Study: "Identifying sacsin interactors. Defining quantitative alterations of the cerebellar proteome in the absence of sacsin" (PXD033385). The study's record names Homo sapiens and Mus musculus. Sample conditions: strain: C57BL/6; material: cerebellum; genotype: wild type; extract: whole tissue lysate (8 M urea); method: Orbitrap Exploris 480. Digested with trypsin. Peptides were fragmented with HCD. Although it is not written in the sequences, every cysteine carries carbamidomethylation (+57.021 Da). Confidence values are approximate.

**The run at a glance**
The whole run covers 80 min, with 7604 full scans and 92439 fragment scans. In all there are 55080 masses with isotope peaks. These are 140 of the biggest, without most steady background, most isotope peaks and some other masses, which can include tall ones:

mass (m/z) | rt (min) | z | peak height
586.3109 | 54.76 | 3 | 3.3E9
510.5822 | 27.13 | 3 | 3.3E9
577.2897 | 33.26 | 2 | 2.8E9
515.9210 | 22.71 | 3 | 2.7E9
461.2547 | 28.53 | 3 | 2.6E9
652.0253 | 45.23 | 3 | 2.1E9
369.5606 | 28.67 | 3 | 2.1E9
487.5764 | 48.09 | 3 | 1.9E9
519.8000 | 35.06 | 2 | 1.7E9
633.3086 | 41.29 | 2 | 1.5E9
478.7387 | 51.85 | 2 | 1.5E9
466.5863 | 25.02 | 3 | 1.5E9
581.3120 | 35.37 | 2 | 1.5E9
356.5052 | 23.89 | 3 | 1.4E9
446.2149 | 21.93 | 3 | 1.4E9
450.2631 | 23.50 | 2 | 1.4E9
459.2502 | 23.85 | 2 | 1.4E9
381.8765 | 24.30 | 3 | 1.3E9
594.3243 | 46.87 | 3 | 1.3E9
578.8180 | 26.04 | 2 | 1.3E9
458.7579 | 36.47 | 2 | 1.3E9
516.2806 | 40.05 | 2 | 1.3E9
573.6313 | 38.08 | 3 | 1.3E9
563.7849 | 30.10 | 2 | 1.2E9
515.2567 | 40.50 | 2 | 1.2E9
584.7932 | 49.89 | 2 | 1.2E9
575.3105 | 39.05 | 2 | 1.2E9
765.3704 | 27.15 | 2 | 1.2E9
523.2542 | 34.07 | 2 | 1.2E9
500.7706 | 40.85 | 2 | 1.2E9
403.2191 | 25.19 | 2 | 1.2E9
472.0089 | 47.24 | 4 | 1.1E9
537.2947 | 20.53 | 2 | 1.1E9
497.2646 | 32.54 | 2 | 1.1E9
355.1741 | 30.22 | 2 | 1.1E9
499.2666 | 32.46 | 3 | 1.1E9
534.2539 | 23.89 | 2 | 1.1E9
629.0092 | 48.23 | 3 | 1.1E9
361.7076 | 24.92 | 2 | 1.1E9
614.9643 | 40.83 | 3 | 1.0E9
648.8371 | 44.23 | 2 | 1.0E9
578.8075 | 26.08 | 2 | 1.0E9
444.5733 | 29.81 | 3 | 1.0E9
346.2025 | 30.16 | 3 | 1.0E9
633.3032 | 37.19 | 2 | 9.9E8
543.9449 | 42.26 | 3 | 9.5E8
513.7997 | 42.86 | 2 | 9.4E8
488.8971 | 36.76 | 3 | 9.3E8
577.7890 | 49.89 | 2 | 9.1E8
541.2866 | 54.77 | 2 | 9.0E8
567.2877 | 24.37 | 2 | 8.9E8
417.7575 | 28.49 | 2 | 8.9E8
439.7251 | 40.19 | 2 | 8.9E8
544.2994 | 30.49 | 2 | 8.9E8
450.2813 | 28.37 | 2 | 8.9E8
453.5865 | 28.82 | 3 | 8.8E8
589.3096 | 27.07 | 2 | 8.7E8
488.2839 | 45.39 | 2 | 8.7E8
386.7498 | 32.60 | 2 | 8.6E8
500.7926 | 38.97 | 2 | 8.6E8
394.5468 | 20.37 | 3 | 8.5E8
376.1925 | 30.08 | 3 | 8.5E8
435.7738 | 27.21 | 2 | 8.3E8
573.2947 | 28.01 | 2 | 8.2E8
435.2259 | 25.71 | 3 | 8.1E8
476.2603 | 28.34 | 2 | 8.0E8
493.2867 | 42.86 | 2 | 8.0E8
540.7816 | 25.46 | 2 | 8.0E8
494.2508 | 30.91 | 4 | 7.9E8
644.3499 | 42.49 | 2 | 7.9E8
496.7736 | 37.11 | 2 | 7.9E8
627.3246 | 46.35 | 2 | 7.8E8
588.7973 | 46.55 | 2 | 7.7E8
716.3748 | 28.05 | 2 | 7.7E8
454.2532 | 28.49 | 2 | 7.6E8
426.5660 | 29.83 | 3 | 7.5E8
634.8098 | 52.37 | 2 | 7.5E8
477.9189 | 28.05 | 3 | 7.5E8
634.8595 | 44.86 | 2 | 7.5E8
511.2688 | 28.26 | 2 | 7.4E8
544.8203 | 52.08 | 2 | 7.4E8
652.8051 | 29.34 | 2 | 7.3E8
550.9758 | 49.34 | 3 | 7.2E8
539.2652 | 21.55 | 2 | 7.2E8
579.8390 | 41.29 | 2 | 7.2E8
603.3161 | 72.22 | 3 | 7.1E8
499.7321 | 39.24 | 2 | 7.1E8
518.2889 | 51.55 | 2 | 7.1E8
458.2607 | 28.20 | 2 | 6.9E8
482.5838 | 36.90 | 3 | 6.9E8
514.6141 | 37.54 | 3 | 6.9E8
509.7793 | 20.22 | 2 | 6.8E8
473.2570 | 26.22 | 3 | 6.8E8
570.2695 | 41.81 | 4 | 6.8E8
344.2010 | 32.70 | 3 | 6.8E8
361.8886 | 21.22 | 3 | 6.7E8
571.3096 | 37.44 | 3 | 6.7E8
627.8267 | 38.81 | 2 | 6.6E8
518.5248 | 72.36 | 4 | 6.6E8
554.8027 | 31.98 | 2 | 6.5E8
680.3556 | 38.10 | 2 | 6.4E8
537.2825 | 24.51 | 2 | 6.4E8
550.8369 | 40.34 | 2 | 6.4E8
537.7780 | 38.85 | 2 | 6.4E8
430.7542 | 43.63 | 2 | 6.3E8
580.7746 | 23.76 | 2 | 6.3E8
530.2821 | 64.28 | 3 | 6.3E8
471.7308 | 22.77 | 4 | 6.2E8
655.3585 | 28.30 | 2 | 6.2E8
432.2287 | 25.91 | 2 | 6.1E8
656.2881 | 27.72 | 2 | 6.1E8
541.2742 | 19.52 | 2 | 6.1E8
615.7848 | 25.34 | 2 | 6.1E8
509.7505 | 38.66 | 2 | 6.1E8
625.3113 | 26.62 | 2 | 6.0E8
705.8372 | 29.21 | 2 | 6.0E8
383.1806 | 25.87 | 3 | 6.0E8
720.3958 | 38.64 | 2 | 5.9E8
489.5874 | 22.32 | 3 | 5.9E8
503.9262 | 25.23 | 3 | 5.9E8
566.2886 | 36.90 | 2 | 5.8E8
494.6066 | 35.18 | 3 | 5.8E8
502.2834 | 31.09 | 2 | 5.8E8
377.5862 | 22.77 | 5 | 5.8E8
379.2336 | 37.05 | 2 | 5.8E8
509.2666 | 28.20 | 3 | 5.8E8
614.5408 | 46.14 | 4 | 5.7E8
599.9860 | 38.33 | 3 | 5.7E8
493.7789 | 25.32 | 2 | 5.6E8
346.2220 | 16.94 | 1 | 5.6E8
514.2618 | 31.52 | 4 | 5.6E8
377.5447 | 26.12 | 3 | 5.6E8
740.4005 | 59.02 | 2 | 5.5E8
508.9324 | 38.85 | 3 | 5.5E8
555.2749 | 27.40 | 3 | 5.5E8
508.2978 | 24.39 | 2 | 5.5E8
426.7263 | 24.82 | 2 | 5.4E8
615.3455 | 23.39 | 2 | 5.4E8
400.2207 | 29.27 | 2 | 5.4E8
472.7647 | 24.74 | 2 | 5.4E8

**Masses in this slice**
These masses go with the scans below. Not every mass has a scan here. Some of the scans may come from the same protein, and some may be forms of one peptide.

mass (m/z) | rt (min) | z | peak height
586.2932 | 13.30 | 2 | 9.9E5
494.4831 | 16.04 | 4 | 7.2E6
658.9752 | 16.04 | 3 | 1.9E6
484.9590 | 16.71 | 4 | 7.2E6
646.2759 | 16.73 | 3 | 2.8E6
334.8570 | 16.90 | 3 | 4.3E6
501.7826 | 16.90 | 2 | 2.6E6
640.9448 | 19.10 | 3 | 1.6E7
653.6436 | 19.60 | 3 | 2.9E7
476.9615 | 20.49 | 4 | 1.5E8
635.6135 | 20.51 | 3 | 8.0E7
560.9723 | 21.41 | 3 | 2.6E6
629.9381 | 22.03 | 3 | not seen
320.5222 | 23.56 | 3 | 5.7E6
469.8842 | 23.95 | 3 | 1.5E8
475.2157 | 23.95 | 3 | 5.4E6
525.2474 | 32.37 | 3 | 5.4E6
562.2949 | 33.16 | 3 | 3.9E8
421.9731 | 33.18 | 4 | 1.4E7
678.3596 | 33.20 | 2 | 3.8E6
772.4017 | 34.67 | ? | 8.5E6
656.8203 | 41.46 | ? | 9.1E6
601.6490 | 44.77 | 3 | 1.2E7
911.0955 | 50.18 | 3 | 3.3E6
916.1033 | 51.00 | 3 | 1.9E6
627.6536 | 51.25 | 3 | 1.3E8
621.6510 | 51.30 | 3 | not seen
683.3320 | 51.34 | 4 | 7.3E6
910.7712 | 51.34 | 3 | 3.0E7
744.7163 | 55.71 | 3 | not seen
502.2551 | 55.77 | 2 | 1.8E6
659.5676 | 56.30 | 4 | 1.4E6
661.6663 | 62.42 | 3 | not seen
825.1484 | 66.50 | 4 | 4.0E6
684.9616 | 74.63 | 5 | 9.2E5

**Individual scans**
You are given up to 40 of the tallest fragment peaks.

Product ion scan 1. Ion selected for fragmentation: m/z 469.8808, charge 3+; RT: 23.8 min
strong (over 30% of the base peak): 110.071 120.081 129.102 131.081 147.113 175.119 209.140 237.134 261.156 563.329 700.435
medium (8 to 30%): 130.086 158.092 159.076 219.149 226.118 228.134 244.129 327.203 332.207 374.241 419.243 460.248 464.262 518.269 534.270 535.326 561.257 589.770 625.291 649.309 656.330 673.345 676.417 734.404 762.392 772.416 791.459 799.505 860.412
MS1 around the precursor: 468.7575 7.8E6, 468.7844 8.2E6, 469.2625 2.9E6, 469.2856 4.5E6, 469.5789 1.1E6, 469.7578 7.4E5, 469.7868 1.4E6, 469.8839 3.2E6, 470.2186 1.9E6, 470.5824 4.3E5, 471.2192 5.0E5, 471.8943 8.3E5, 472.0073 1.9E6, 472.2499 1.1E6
Fragment annotation:
* 110.071 = immonium H
* 120.081 = immonium F
* 131.081 = a2
* 158.092 = y1-17
* 159.076 = b2
* 175.119 = y1
* 561.257 = y10^2
* 589.770 = y11^2
* 625.291 = y12^2
* 656.330 = y5
* 860.412 = y7
Likeliest peptide: SAAGSSSGFHSWAR, 90%
Probably mixed in: HVLNVLNK [z=2] - y1 147.113, b2 237.134, y2 261.156, y3 374.241, b4 464.262, b5 563.329, b6 676.417, y6 700.435, y7 799.505

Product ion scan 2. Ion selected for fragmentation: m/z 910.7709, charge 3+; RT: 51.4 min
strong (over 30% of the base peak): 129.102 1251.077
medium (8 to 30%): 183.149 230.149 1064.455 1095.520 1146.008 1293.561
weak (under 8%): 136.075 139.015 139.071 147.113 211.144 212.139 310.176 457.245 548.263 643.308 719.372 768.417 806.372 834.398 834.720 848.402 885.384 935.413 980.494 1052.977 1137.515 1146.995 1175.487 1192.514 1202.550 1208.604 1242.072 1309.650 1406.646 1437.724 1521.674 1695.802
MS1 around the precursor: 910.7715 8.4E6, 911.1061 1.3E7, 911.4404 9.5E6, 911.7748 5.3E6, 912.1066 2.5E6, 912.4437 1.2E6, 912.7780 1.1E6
Fragment annotation:
* 129.102 = y1-18
* 136.075 = immonium Y
* 147.113 = y1
* 183.149 = int PI-28
* 211.144 = int PI
* 212.139 = b2-18
* 230.149 = b2
* 310.176 = y2
* 457.245 = y3
* 643.308 = y5
* 719.372 = b12^2
* 768.417 = int PIWTRN
* 806.372 = y6
* 935.413 = y7
* 1052.977 = y17^2
* 1064.455 = y8
* 1146.008 = y18^2
* 1175.487 = y9-17
* 1192.514 = y9
* 1202.550 = y19^2
* 1242.072 = y20-18^2
* 1251.077 = y20^2
* 1293.561 = y10
* 1406.646 = y11
* 1521.674 = y12
Likeliest peptide: TKPIWTRNPDDITQEEYGEFYK, 99%

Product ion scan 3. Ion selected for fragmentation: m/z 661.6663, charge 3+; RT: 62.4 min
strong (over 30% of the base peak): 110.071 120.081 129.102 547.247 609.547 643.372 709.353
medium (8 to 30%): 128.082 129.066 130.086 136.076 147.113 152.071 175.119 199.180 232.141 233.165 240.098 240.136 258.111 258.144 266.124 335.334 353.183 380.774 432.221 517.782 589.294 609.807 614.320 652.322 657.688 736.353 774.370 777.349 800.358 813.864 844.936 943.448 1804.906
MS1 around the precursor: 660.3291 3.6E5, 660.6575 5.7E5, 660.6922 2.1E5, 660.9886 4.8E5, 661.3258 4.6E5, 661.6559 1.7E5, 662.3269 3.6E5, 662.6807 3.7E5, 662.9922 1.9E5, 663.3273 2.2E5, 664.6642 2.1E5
Fragment annotation: nothing assigned
Likeliest peptide: unidentified

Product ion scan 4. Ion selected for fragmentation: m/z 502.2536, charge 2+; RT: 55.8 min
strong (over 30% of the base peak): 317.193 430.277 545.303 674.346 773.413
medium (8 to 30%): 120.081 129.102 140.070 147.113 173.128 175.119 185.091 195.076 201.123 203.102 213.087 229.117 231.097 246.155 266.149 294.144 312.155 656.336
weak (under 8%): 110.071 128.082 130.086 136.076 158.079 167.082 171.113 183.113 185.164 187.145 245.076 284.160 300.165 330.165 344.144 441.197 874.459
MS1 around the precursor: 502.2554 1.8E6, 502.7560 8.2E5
Fragment annotation:
* 173.128 = int TV-28
* 175.119 = y1
* 183.113 = int TV-18
* 201.123 = int TV
* 203.102 = a2
* 213.087 = b2-18
* 229.117 = int VE
* 231.097 = b2
* 312.155 = b3-18
* 330.165 = b3
* 441.197 = b4-18
* 545.303 = y4
* 656.336 = y5-18
* 674.346 = y5
* 773.413 = y6
* 874.459 = y7
Likeliest peptide: ETVEQEIR, 99%

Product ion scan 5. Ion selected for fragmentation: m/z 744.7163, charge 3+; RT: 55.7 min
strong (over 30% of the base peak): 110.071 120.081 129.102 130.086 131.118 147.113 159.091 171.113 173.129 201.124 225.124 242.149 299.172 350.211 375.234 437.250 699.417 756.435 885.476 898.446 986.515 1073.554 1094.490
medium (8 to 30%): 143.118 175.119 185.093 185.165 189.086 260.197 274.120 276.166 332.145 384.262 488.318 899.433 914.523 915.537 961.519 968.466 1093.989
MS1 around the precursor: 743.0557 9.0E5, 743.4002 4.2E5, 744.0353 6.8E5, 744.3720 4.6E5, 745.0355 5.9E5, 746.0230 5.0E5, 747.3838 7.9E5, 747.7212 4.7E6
Fragment annotation:
* 129.102 = y1-18
* 130.086 = y1-17
* 147.113 = y1
* 260.197 = y2
* 885.476 = y17-18^2
* 898.446 = b8
Likeliest peptide: MAELDQLPDESSSAKALVSLK, 15% / AIGVLTSGGDAQGM(ox)N(deam)AAVRAVTR, 10% / anything else, 75%

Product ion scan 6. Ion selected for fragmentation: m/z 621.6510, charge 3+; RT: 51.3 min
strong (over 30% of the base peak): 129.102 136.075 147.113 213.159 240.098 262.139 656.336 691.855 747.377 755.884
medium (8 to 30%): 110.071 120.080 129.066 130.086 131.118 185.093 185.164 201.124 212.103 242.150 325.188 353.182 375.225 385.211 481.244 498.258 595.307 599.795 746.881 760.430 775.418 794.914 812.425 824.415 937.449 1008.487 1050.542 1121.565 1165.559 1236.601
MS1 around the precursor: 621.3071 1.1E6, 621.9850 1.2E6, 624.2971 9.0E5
Fragment annotation:
* 120.080 = immonium F
* 129.066 = int AG
* 129.102 = y1-18
* 130.086 = y1-17
* 136.075 = immonium Y
* 147.113 = y1
* 212.103 = a2
* 240.098 = b2
* 242.150 = int QL
* 262.139 = y2
* 325.188 = a3
* 353.182 = b3
* 375.225 = y3
* 481.244 = b4
* 595.307 = y5
* 599.795 = y10^2
* 656.336 = y11^2
* 691.855 = y12^2
* 746.881 = y13-18^2
* 747.377 = y13-17^2
* 755.884 = y13^2
* 812.425 = y14^2
Likeliest peptide: (pyro)-EQLQALNDRFAGYIDK, 75% / anything else, 25%

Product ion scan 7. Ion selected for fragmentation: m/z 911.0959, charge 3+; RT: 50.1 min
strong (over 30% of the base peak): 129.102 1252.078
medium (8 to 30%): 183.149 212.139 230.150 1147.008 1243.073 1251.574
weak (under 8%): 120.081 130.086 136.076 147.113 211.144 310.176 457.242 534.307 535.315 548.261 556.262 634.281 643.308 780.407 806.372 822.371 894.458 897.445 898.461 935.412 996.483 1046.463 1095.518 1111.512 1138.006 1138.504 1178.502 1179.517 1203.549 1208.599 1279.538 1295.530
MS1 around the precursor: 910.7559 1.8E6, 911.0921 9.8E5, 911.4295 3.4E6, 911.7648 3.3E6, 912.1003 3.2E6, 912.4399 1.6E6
Fragment annotation:
* 120.081 = immonium F
* 129.102 = y1-18
* 130.086 = y1-17
* 136.076 = immonium Y
* 147.113 = y1
* 212.139 = b2-18
* 230.150 = b2
* 310.176 = y2
* 457.242 = y3
* 643.308 = y5
* 806.372 = y6
* 935.412 = y7
* 1251.574 = y20^2
Likeliest peptide: TKPIWTRN(deam)PDDITQEEYGEFYK, 50% / TKPIWTRNPDDITQ(deam)EEYGEFYK, 25% / anything else, 25%

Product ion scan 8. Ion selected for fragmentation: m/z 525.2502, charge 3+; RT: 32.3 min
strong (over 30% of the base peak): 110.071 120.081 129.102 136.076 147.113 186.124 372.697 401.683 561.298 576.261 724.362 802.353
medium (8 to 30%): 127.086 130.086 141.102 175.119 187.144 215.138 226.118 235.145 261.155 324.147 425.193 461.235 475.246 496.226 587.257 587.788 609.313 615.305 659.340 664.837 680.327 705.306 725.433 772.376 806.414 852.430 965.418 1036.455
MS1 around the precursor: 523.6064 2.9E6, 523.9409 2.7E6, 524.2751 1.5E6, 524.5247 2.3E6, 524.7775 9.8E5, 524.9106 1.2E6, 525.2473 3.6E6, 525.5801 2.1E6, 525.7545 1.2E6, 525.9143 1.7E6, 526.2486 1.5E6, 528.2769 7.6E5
Fragment annotation:
* 110.071 = immonium H
* 129.102 = y1-18
* 130.086 = y1-17
* 136.076 = immonium Y
* 147.113 = y1
* 187.144 = a2
* 215.138 = b2
* 261.155 = y2
* 324.147 = int WH
* 401.683 = y7^2
* 425.193 = int TWH
* 461.235 = y4
* 496.226 = int TWHA
* 576.261 = y5
* 587.257 = y10^2
* 609.313 = b5
* 705.306 = y6
* 772.376 = b6
* 802.353 = y7
* 965.418 = y8
* 1036.455 = y9
Likeliest peptide: LTWHAYPEDAENK, 90%

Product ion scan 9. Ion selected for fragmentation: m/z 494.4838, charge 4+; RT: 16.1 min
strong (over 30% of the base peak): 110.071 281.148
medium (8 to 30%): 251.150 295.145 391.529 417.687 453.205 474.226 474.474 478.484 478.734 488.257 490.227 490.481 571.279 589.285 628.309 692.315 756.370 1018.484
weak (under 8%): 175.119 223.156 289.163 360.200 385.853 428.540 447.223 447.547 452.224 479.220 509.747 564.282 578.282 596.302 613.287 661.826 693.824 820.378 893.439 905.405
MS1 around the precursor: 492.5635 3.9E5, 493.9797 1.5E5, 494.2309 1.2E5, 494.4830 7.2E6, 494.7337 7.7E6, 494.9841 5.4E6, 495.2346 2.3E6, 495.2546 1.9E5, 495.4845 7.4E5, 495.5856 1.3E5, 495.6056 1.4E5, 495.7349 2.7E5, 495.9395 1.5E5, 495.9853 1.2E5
Fragment annotation:
* 110.071 = immonium H
* 175.119 = y1
* 223.156 = a2
* 251.150 = b2
* 289.163 = y2
* 295.145 = b5^2
* 360.200 = y3
* 385.853 = b10^3
* 417.687 = b7^2
* 428.540 = b11^3
* 447.223 = y8-64^2
* 447.547 = b12^3
* 452.224 = b4
* 453.205 = b8^2
* 478.484 = precursor-64^4
* 478.734 = precursor-64^4 isotope
* 479.220 = y8^2
* 488.257 = y4
* 490.227 = precursor-17^4
* 490.481 = precursor-17^4 isotope
* 509.747 = b9^2
* 571.279 = y10^2
* 578.282 = b10^2
* 589.285 = b5
* 596.302 = y11-64^2
* 613.287 = y16^3
* 628.309 = y11^2
* 661.826 = y12-64^2
* 692.315 = y6
* 693.824 = y12^2
* 756.370 = y7-64
* 820.378 = y7
* 893.439 = y8-64
* 905.405 = b8
* 1018.484 = b9
Likeliest peptide: HLNSHMNALHQGM(ox)QANR, 99%

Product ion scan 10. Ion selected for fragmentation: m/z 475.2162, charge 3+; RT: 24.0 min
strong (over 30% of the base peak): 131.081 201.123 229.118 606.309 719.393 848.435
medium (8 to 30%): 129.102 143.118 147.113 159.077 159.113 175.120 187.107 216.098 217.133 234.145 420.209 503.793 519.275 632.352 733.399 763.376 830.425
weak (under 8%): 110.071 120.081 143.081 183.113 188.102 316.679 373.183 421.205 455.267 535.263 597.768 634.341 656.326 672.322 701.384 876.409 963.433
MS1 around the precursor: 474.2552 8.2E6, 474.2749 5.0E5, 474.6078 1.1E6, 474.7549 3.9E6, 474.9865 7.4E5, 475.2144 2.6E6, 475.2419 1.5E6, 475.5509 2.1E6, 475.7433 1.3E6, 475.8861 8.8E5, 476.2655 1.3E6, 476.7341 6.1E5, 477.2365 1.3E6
Compared with scan 1, this peptide measures about 16.01 Da heavier. The peaks in common include that scan's b2 and y1. Moved by the same mass, divided by the ion's charge: scan 1's y5 to 672.322, y7 to 876.409, y11^2 to 597.768.
Fragment annotation:
* 110.071 = immonium H
* 120.081 = immonium F
* 131.081 = a2
* 159.077 = b2
* 175.120 = y1
* 535.263 = y4
* 597.768 = y11^2
* 672.322 = y5
* 876.409 = y7
Likeliest peptide: SAAGSSSGFHSW(ox)AR, 55% / SAAGSSSGFH(ox)SWAR, 20% / anything else, 25%

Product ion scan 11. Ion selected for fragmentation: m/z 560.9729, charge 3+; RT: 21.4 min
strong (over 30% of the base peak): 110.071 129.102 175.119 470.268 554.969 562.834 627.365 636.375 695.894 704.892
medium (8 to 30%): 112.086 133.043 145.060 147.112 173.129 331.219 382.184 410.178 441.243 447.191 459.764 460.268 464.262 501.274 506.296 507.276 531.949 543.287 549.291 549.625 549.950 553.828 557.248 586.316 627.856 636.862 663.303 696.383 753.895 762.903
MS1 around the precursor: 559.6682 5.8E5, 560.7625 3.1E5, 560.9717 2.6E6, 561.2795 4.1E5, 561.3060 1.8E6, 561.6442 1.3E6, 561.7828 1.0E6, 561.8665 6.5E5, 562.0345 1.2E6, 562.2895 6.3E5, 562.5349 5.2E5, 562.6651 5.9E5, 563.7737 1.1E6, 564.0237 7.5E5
Fragment annotation:
* 110.071 = immonium H
* 112.086 = immonium R-17
* 145.060 = b2
* 175.119 = y1
* 331.219 = y2
* 382.184 = a4
* 410.178 = b4
* 441.243 = y7-17^2
* 470.268 = y11^3
* 506.296 = y8^2
* 553.828 = y9-18^2
* 554.969 = precursor-18^3
* 557.248 = b5
* 562.834 = y9^2
* 627.365 = y10-18^2
* 627.856 = y10-17^2
* 636.375 = y10^2
* 695.894 = y11-18^2
* 696.383 = y11-17^2
* 704.892 = y11^2
* 753.895 = b13^2
Likeliest peptide: SGQHFLIPQRADRR, 99%

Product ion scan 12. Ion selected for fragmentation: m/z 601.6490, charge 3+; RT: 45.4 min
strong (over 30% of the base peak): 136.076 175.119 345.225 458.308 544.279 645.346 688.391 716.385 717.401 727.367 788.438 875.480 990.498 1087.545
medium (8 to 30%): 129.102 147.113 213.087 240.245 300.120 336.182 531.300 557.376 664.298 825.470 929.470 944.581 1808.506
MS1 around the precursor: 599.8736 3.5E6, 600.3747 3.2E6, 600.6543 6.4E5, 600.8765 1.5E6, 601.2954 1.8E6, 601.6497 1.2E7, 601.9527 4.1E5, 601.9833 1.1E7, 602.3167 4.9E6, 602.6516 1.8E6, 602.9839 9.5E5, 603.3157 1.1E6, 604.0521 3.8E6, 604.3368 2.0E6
Fragment annotation:
* 175.119 = y1
* 213.087 = int PD
* 300.120 = int PDS
* 345.225 = y3
* 458.308 = y4
* 531.300 = b5
* 544.279 = y10^2
* 557.376 = y5
* 645.346 = b6
* 688.391 = a7
* 716.385 = b7
* 717.401 = y6
* 788.438 = y7
* 875.480 = y8
* 990.498 = y9
* 1087.545 = y10
Likeliest peptide: GRVFANAPDSACVIGLR, 99%

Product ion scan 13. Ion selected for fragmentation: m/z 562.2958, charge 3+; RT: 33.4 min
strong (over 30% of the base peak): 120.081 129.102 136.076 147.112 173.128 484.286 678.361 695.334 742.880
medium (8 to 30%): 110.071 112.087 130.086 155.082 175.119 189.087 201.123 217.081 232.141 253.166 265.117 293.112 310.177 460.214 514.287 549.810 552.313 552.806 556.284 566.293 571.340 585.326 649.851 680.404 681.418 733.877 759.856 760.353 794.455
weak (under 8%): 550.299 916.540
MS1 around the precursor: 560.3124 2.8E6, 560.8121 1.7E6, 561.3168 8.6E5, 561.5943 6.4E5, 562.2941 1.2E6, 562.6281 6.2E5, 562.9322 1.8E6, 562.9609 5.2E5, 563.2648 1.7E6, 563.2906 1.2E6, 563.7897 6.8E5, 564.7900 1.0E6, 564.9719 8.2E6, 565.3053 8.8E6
Fragment annotation:
* 112.087 = immonium R-17
* 173.128 = a2
* 175.119 = y1
* 201.123 = b2
* 232.141 = y2
* 514.287 = y9^2
* 549.810 = y10^2
* 585.326 = y11^2
* 649.851 = y12^2
* 678.361 = y13^2
* 733.877 = y14-18^2
* 742.880 = y14^2
Likeliest peptide: SLEGEAAALRQQQAGR, 99%

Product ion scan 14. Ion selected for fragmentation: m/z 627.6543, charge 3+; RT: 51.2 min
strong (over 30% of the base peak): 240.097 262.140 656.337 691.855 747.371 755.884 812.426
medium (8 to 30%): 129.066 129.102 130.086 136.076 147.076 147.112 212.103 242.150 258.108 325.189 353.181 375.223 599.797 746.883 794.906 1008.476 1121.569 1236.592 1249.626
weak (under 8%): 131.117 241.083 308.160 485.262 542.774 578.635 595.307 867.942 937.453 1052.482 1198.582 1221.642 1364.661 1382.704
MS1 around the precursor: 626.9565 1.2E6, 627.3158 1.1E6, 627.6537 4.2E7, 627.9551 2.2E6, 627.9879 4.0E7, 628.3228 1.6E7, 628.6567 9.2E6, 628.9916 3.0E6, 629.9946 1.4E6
Fragment annotation:
* 129.066 = int AG
* 129.102 = y1-18
* 130.086 = y1-17
* 136.076 = immonium Y
* 147.112 = y1
* 240.097 = b2-18
* 241.083 = b2-17
* 242.150 = int QL
* 258.108 = b2
* 262.140 = y2
* 353.181 = b3-18
* 375.223 = y3
* 485.262 = y8^2
* 542.774 = y9^2
* 595.307 = y5
* 599.797 = y10^2
* 656.337 = y11^2
* 691.855 = y12^2
* 746.883 = y13-18^2
* 747.371 = y13-17^2
* 755.884 = y13^2
* 812.426 = y14^2
* 1198.582 = y10
* 1382.704 = y12
Likeliest peptide: EQLQALNDRFAGYIDK, 99%

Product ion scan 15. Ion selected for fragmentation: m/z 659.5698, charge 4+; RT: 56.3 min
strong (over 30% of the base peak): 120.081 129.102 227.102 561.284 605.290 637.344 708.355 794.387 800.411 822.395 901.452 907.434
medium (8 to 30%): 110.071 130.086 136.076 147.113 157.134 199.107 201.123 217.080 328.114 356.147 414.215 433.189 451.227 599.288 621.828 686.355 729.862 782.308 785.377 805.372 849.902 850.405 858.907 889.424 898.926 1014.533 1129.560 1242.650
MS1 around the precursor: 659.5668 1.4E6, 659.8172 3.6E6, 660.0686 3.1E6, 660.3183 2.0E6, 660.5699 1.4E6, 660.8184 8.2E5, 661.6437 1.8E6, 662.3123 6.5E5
Fragment annotation:
* 120.081 = immonium F
* 129.102 = y1-18
* 130.086 = y1-17
* 136.076 = immonium Y
* 147.113 = y1
* 199.107 = int PE-28
* 217.080 = int ES
* 227.102 = int PE
* 356.147 = int PEE
* 414.215 = b4
* 433.189 = int PGMF
* 451.227 = y7^2
* 561.284 = b5
* 605.290 = y15^3
* 621.828 = y10^2
* 637.344 = y5
* 686.355 = y11^2
* 708.355 = b6
* 729.862 = y12^2
* 785.377 = y13-18^2
* 794.387 = y13^2
* 800.411 = y6
* 805.372 = b7-17
* 822.395 = b7
* 849.902 = y14-18^2
* 850.405 = y14-18^2 isotope
* 858.907 = y14^2
* 898.926 = y15-17^2
* 901.452 = y7
* 907.434 = y15^2
* 1014.533 = y8
* 1129.560 = y9
* 1242.650 = y10
Likeliest peptide: KPGMFFNPEESELDLTYGNRYK, 99%

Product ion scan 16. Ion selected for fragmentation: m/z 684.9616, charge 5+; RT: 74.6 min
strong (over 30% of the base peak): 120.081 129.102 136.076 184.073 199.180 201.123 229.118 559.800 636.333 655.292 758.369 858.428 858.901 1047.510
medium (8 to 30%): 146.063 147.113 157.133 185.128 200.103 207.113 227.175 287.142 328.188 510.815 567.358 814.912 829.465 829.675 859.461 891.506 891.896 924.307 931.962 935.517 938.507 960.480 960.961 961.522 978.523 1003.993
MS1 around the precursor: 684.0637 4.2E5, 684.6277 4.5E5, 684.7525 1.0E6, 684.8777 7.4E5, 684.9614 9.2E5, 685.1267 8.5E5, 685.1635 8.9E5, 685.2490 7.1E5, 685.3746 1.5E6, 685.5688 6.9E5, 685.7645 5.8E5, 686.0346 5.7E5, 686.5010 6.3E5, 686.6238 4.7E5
Fragment annotation:
* 120.081 = immonium F
* 136.076 = immonium Y
* 157.133 = int AL-28
* 185.128 = int AL
* 199.180 = int LL-28
* 201.123 = a2
* 227.175 = int LL
* 229.118 = b2
* 328.188 = b3
* 636.333 = y10^2
* 758.369 = y12^2
* 814.912 = y13^2
* 858.428 = y14^2
* 931.962 = y15^2
* 960.480 = y16^2
* 1003.993 = y17^2
* 1047.510 = y18^2
Likeliest peptide: DLVVLLFETALLSSGFSLEDPQTHSNRIYR, 90%

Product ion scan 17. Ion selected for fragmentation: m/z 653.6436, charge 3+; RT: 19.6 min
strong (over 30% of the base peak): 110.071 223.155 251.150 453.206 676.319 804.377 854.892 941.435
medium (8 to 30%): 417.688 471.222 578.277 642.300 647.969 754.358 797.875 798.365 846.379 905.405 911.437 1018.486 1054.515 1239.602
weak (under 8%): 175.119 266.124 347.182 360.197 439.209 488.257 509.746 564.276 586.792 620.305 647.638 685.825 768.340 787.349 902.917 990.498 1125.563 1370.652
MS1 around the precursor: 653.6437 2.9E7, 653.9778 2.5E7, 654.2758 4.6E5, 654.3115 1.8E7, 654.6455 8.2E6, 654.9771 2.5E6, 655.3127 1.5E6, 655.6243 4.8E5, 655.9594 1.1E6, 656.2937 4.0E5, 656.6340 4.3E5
Against scan 9, the neutral mass is about 16.00 Da lighter. Recurring here: scan 9's b8, b8^2, b9, b9^2, b10^2, y1, y3 and y4. Moved by the same mass, divided by the ion's charge: scan 9's y6 to 676.319, y7 to 804.377, y8^2 to 471.222, y11^2 to 620.305, y12^2 to 685.825.
Fragment annotation:
* 110.071 = immonium H
* 175.119 = y1
* 223.155 = a2
* 251.150 = b2
* 266.124 = int HQ
* 347.182 = b3-18
* 360.197 = y3
* 417.688 = b7^2
* 453.206 = b8^2
* 471.222 = y8^2
* 488.257 = y4
* 509.746 = b9^2
* 578.277 = b10^2
* 620.305 = y11^2
* 642.300 = b11^2
* 647.638 = precursor-18^3
* 647.969 = precursor-17^3
* 676.319 = y6
* 685.825 = y12^2
* 754.358 = y13^2
* 787.349 = y7-17
* 797.875 = y14^2
* 804.377 = y7
* 846.379 = y15-17^2
* 854.892 = y15^2
* 902.917 = y16-17^2
* 905.405 = b8
* 911.437 = y16^2
* 941.435 = y8
* 990.498 = a9
* 1018.486 = b9
* 1054.515 = y9
* 1125.563 = y10
* 1239.602 = y11
* 1370.652 = y12
Likeliest peptide: HLNSHMNALHQGMQANR, 99%

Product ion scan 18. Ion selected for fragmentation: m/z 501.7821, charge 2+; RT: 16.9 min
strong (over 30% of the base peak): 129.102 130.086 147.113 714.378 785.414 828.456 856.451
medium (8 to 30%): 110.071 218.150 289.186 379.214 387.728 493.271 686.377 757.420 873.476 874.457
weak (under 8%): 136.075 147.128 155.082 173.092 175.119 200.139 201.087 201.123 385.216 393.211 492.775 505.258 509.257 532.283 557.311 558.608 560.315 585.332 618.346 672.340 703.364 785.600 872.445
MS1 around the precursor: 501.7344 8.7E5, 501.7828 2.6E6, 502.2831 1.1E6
Fragment annotation:
* 129.102 = y1-18
* 130.086 = y1-17
* 147.113 = y1
* 173.092 = int EA-28
* 200.139 = y2-18
* 201.087 = int EA
* 201.123 = a2
* 218.150 = y2
* 289.186 = y3
* 379.214 = y7-17^2
* 385.216 = b3
* 387.728 = y7^2
* 393.211 = b7^2
* 492.775 = precursor-18^2
* 493.271 = precursor-17^2
* 505.258 = y5
* 585.332 = b5
* 618.346 = y6
* 714.378 = b6
* 757.420 = y7-17
* 785.414 = b7
* 828.456 = a8
* 856.451 = b8
* 872.445 = y8-17
Likeliest peptide: LDRLSEAAK, 99%

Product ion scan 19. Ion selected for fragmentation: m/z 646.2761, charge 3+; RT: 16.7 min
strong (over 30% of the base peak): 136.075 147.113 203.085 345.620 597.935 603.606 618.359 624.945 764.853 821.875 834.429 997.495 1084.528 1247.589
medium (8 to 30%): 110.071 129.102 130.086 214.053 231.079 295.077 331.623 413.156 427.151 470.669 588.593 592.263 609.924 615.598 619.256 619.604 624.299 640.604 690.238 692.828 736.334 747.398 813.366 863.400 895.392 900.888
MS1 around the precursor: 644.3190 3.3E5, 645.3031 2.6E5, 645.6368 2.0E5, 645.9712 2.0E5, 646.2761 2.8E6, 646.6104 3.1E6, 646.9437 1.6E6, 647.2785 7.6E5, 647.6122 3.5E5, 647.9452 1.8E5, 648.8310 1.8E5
Fragment annotation:
* 110.071 = immonium H
* 129.102 = y1-18
* 130.086 = y1-17
* 136.075 = immonium Y
* 147.113 = y1
* 231.079 = b2-64
* 295.077 = b2
* 345.620 = b6^2
* 427.151 = b7^2
* 470.669 = b8^2
* 618.359 = y5
* 624.299 = y10^2
* 624.945 = precursor-64^3
* 640.604 = precursor-17^3
* 690.238 = b6
* 692.828 = y11^2
* 747.398 = y6
* 764.853 = y13^2
* 813.366 = y14-17^2
* 821.875 = y14^2
* 834.429 = y7
* 863.400 = y15-64^2
* 895.392 = y15^2
* 997.495 = y8
* 1084.528 = y9
* 1247.589 = y10
Likeliest peptide: M(ox)M(ox)NGSHYSYSESRVEK, 99%

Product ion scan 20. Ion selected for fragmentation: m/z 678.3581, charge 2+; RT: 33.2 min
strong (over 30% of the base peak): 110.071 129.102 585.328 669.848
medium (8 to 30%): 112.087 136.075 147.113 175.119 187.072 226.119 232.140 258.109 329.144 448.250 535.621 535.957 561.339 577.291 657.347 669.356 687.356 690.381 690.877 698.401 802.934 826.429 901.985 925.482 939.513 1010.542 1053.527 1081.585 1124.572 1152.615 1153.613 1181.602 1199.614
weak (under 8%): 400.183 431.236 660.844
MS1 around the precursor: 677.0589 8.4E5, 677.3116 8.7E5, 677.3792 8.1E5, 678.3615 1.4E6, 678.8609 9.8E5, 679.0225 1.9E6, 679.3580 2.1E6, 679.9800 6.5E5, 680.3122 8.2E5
Compared with scan 13, the neutral mass is about 329.16 Da lighter. Recurring here: that scan's y1, y2 and y11^2.
Fragment annotation:
* 112.087 = immonium R-17
* 175.119 = y1
* 187.072 = b2
* 232.140 = y2
* 258.109 = b3
* 329.144 = b4
* 400.183 = b5
* 431.236 = y4
* 585.328 = y11^2
* 669.848 = precursor-17^2
* 687.356 = y6
* 826.429 = y7-17
* 925.482 = b9
* 939.513 = y8-17
* 1010.542 = y9-17
* 1081.585 = y10-17
* 1124.572 = b11
* 1152.615 = y11-17
* 1153.613 = a12
* 1181.602 = b12
Likeliest peptide: GEAAALRQQQAGR, 99%

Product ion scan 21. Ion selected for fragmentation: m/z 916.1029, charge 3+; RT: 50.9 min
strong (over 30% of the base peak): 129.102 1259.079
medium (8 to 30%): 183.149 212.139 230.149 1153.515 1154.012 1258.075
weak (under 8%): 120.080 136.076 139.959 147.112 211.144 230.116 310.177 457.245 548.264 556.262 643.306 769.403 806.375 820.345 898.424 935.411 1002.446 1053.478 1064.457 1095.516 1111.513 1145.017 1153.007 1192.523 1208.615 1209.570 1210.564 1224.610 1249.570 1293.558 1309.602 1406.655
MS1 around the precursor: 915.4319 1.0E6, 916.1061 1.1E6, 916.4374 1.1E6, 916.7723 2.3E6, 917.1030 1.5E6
Compared with scan 2, the neutral mass is about 16.00 Da heavier. Recurring here: scan 2's y3, y5, y6, y7, y8, y9, y10 and y11. Shifted by that mass, divided by the ion's charge: scan 2's y18^2 to 1154.012, y19^2 to 1210.564, y20^2 to 1259.079.
Fragment annotation:
* 120.080 = immonium F
* 129.102 = y1-18
* 136.076 = immonium Y
* 147.112 = y1
* 183.149 = int PI-28
* 211.144 = int PI
* 212.139 = b2-18
* 230.149 = b2
* 310.177 = y2
* 457.245 = y3
* 643.306 = y5
* 806.375 = y6
* 935.411 = y7
* 1002.446 = y16^2
* 1064.457 = y8
* 1145.017 = y18-18^2
* 1154.012 = y18^2
* 1192.523 = y9
* 1208.615 = b10-17
* 1210.564 = y19^2
* 1259.079 = y20^2
* 1293.558 = y10
* 1406.655 = y11
Likeliest peptide: TKPIW(ox)TRNPDDITQEEYGEFYK, 65% / anything else, 35%

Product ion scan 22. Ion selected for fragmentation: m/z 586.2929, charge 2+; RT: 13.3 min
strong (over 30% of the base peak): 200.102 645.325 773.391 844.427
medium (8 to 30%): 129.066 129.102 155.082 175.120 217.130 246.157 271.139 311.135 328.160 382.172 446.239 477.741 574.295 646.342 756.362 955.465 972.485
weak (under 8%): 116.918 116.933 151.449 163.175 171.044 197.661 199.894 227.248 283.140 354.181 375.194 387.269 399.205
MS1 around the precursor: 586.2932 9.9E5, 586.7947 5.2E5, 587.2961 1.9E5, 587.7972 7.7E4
Fragment annotation:
* 129.066 = b2
* 175.120 = y1
* 200.102 = b3
* 246.157 = y2
* 271.139 = int AAQ
* 311.135 = b4-17
* 328.160 = b4
* 375.194 = y3
* 382.172 = b5-17
* 399.205 = b5
* 446.239 = y4
* 477.741 = y9-18^2
* 574.295 = y5
* 645.325 = y6
* 756.362 = y7-17
* 773.391 = y7
* 844.427 = y8
* 955.465 = y9-17
* 972.485 = y9
Likeliest peptide: GAAQAQAQAEAR, 99%

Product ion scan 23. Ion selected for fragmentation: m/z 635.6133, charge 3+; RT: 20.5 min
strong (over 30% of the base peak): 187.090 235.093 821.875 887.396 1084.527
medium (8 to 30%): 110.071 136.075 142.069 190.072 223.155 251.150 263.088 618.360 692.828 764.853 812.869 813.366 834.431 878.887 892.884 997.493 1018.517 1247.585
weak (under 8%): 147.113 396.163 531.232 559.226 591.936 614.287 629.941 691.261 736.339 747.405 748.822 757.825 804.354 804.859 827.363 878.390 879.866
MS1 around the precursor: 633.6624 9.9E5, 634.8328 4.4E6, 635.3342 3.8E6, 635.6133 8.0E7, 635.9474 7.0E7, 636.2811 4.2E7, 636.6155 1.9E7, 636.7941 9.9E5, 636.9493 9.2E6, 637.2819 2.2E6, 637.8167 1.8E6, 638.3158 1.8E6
Relative to scan 19, this peptide measures about 31.99 Da lighter. The peaks in common include scan 19's y6, y7, y8, y9, y10, y11^2, y13^2 and y14^2. Moved by the same mass: scan 19's b2 to 263.088.
Fragment annotation:
* 110.071 = immonium H
* 136.075 = immonium Y
* 147.113 = y1
* 235.093 = a2
* 263.088 = b2
* 396.163 = int NGSH
* 591.936 = y15^3
* 618.360 = y5
* 629.941 = precursor-17^3
* 692.828 = y11^2
* 736.339 = y12^2
* 747.405 = y6
* 764.853 = y13^2
* 812.869 = y14-18^2
* 813.366 = y14-17^2
* 821.875 = y14^2
* 834.431 = y7
* 878.390 = y15-18^2
* 878.887 = y15-17^2
* 879.866 = b15^2
* 887.396 = y15^2
* 997.493 = y8
* 1084.527 = y9
* 1247.585 = y10
Likeliest peptide: MMNGSHYSYSESRVEK, 99%

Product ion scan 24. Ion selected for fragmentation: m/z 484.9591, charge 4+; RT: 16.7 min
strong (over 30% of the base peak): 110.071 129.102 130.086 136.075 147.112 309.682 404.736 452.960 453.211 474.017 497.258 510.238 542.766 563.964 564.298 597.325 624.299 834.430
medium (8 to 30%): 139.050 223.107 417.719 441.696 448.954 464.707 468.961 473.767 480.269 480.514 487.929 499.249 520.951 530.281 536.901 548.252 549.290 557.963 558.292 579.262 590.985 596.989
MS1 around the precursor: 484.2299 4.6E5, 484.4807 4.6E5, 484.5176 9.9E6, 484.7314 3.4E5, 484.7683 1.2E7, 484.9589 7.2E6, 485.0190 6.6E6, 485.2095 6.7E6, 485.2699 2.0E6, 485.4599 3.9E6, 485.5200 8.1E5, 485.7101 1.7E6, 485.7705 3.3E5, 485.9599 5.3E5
The same neutral mass as scan 19, at another charge and at about the same time. The peaks in common include that scan's y1, y7 and y10^2.
Fragment annotation:
* 110.071 = immonium H
* 129.102 = y1-18
* 130.086 = y1-17
* 136.075 = immonium Y
* 147.112 = y1
* 309.682 = y5^2
* 417.719 = y7^2
* 468.961 = precursor-64^4
* 499.249 = y8^2
* 510.238 = y13^3
* 542.766 = y9^2
* 548.252 = y14^3
* 624.299 = y10^2
* 834.430 = y7
Likeliest peptide: M(ox)M(ox)NGSHYSYSESRVEK, 99%

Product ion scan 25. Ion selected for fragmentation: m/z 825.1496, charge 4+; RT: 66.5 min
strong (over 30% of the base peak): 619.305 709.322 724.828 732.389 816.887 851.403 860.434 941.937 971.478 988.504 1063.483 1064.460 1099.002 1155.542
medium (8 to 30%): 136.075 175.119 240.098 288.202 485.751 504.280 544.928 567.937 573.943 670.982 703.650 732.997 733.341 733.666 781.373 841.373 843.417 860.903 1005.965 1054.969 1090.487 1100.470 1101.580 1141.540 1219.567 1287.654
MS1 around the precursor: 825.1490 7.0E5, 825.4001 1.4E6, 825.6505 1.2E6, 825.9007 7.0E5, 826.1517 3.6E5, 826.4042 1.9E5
Fragment annotation:
* 136.075 = immonium Y
* 175.119 = y1
* 288.202 = y2
* 485.751 = y8-18^2
* 504.280 = y4
* 544.928 = b14^3
* 573.943 = b15^3
* 619.305 = y5
* 670.982 = b17^3
* 709.322 = b18^3
* 724.828 = b12^2
* 732.389 = y6
* 732.997 = b19^3
* 781.373 = b13^2
* 816.887 = b14^2
* 841.373 = b7
* 843.417 = y7-17
* 851.403 = b15-18^2
* 860.434 = y7
* 941.937 = b16^2
* 971.478 = y8-17
* 988.504 = y8
* 1005.965 = b17^2
* 1054.969 = b18-17^2
* 1063.483 = b18^2
* 1090.487 = b19-17^2
* 1099.002 = b19^2
* 1101.580 = y9
* 1155.542 = b20^2
* 1219.567 = b21^2
* 1287.654 = y11
Likeliest peptide: (pyro)-QRSELEDRHQADIASYQDAIQQLDSELR, 99%

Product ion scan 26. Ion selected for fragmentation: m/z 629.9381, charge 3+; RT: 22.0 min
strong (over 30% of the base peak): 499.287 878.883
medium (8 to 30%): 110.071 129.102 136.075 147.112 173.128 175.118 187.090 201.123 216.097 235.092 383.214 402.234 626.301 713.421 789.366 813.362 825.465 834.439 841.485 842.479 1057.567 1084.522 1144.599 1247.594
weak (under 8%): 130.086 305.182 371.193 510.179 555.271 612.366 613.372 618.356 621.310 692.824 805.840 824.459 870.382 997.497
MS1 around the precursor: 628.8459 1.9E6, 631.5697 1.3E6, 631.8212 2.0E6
Compared with scan 23, the neutral mass is about 17.03 Da lighter. Shared peaks include that scan's y1, y5, y7, y8, y9, y10 and y11^2. Moved by the same mass, divided by the ion's charge: that scan's y14^2 to 813.362, y15^2 to 878.883.
Fragment annotation:
* 110.071 = immonium H
* 129.102 = y1-18
* 130.086 = y1-17
* 136.075 = immonium Y
* 147.112 = y1
* 235.092 = a2
* 618.356 = y5
* 692.824 = y11^2
* 813.362 = y14^2
* 834.439 = y7
* 870.382 = y15-17^2
* 878.883 = y15^2
* 997.497 = y8
* 1084.522 = y9
* 1247.594 = y10
Likeliest peptide: MMN(-nh3)GSHYSYSESRVEK, 70% / anything else, 30%

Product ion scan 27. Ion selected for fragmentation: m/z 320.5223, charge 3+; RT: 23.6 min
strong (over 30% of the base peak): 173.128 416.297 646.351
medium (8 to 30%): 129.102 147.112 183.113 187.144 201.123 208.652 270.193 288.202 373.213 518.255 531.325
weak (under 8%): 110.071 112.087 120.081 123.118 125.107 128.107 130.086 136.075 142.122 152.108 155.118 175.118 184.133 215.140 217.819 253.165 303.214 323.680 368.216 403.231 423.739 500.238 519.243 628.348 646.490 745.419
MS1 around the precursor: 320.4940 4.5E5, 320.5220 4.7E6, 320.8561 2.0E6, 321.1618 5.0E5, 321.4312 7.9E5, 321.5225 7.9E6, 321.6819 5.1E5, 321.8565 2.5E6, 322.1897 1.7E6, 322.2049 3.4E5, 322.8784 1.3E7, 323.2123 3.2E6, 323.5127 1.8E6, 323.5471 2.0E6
Fragment annotation:
* 112.087 = immonium R-17
* 129.102 = y1-18
* 130.086 = y1-17
* 147.112 = y1
* 152.108 = y2^2
* 173.128 = int TV-28
* 183.113 = int TV-18
* 187.144 = a2
* 201.123 = int TV
* 208.652 = y3^2
* 215.140 = b2
* 270.193 = int IR
* 303.214 = y2
* 323.680 = y5^2
* 373.213 = y6^2
* 416.297 = y3
* 423.739 = y7^2
* 531.325 = y4
* 628.348 = y5-18
* 646.351 = y5
* 745.419 = y6
Likeliest peptide: LTVDDIRK, 99%

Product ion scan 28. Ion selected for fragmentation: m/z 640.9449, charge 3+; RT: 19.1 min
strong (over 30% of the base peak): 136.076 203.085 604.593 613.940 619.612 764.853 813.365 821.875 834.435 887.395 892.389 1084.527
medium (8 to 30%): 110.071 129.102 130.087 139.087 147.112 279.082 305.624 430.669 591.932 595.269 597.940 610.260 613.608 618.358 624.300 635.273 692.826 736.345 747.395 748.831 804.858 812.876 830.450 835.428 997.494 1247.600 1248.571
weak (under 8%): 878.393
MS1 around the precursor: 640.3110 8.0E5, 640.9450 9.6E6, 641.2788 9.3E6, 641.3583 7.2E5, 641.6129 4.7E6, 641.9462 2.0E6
Against scan 19, this peptide measures about 15.99 Da lighter. The peaks in common include that scan's y7, y8, y9, y10, y10^2, y11^2, y13^2 and y14^2. Shifted by that mass, divided by the ion's charge: that scan's b2 to 279.082, y15^2 to 887.395.
Fragment annotation:
* 110.071 = immonium H
* 129.102 = y1-18
* 130.087 = y1-17
* 136.076 = immonium Y
* 147.112 = y1
* 279.082 = b2
* 591.932 = y15^3
* 618.358 = y5
* 619.612 = precursor-64^3
* 624.300 = y10^2
* 635.273 = precursor-17^3
* 692.826 = y11^2
* 736.345 = y12^2
* 747.395 = y6
* 764.853 = y13^2
* 812.876 = y14-18^2
* 813.365 = y14-17^2
* 821.875 = y14^2
* 834.435 = y7
* 878.393 = y15-18^2
* 887.395 = y15^2
* 997.494 = y8
* 1084.527 = y9
* 1247.600 = y10
Likeliest peptide: M(ox)MNGSHYSYSESRVEK, 90% / MM(ox)NGSHYSYSESRVEK, 10%

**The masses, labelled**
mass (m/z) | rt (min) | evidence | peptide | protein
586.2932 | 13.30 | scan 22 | GAAQAQAQAEAR | Nefh
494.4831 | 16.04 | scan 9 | HLNSHMNALHQGM(ox)QANR | G6pdx
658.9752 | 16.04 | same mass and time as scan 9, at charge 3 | HLNSHMNALHQGM(ox)QANR | G6pdx
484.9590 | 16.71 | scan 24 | M(ox)M(ox)NGSHYSYSESRVEK | Park7
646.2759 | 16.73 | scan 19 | M(ox)M(ox)NGSHYSYSESRVEK | Park7
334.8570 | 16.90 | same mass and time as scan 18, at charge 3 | LDRLSEAAK | Nefh
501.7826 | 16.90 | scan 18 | LDRLSEAAK | Nefh
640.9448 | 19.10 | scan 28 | M(ox)MNGSHYSYSESRVEK (site uncertain) | Park7
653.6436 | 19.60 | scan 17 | HLNSHMNALHQGMQANR | G6pdx
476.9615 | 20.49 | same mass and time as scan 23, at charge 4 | MMNGSHYSYSESRVEK | Park7
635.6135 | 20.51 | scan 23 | MMNGSHYSYSESRVEK | Park7
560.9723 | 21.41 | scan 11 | SGQHFLIPQRADRR | Git2
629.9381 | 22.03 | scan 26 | MMN(-nh3)GSHYSYSESRVEK (uncertain) | Park7, if the peptide is right
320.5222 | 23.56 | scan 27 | LTVDDIRK | G6pdx
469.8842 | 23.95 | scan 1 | SAAGSSSGFHSWAR | Nefh
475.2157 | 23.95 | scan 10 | SAAGSSSGFHSW(ox)AR (uncertain) | Nefh, if the peptide is right
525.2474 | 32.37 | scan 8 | LTWHAYPEDAENK | Cbx5
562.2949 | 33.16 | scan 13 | SLEGEAAALRQQQAGR | Nefh
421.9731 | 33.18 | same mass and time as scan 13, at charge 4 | SLEGEAAALRQQQAGR | Nefh
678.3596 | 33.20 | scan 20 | GEAAALRQQQAGR | Nefh
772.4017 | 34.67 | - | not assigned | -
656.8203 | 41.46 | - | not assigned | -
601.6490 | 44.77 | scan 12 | GRVFANAPDSACVIGLR | Pfkl
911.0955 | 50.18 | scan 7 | TKPIWTRN(deam)PDDITQEEYGEFYK (only a guess) | Hsp90ab1, if the peptide is right
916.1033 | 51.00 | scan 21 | TKPIW(ox)TRNPDDITQEEYGEFYK (uncertain) | Hsp90ab1, if the peptide is right
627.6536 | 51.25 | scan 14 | EQLQALNDRFAGYIDK | Nefh
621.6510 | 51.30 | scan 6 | (pyro)-EQLQALNDRFAGYIDK (uncertain) | Nefh, if the peptide is right
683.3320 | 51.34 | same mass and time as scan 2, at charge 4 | TKPIWTRNPDDITQEEYGEFYK | Hsp90ab1
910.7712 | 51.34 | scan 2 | TKPIWTRNPDDITQEEYGEFYK | Hsp90ab1
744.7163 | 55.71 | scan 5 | MAELDQLPDESSSAKALVSLK (only a guess) | -
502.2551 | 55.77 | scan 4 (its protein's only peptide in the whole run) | ETVEQEIR | DNAH2 (rests on one peptide)
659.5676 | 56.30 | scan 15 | KPGMFFNPEESELDLTYGNRYK | G6pdx (or a close relative)
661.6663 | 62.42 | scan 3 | not assigned | -
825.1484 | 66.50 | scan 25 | (pyro)-QRSELEDRHQADIASYQDAIQQLDSELR | Nefh
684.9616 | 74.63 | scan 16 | DLVVLLFETALLSSGFSLEDPQTHSNRIYR | Hsp90ab1

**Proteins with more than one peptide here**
- Scans 1, 13, 14, 18, 20, 22 and 25: 7 peptides of Neurofilament heavy polypeptide (Nefh, P19246). These scans cover residues 39-52, 97-112, 122-137, 247-258, 295-303 and 343-370 of its 1090 residues. Scans 6 and 10 may belong here too.
- Scans 2 and 16: 2 peptides of Heat shock protein HSP 90-beta (Hsp90ab1, P11499). These scans cover residues 285-306 and 653-682 of its 724 residues. Scans 7 and 21 may belong here too.
- Scans 9, 15, 17 and 27: 3 peptides of Glucose-6-phosphate 1-dehydrogenase X (G6pdx, Q00612). These scans cover residues 75-82, 120-136 and 408-429 of its 515 residues. 1 of the peptides could also come from a close relative.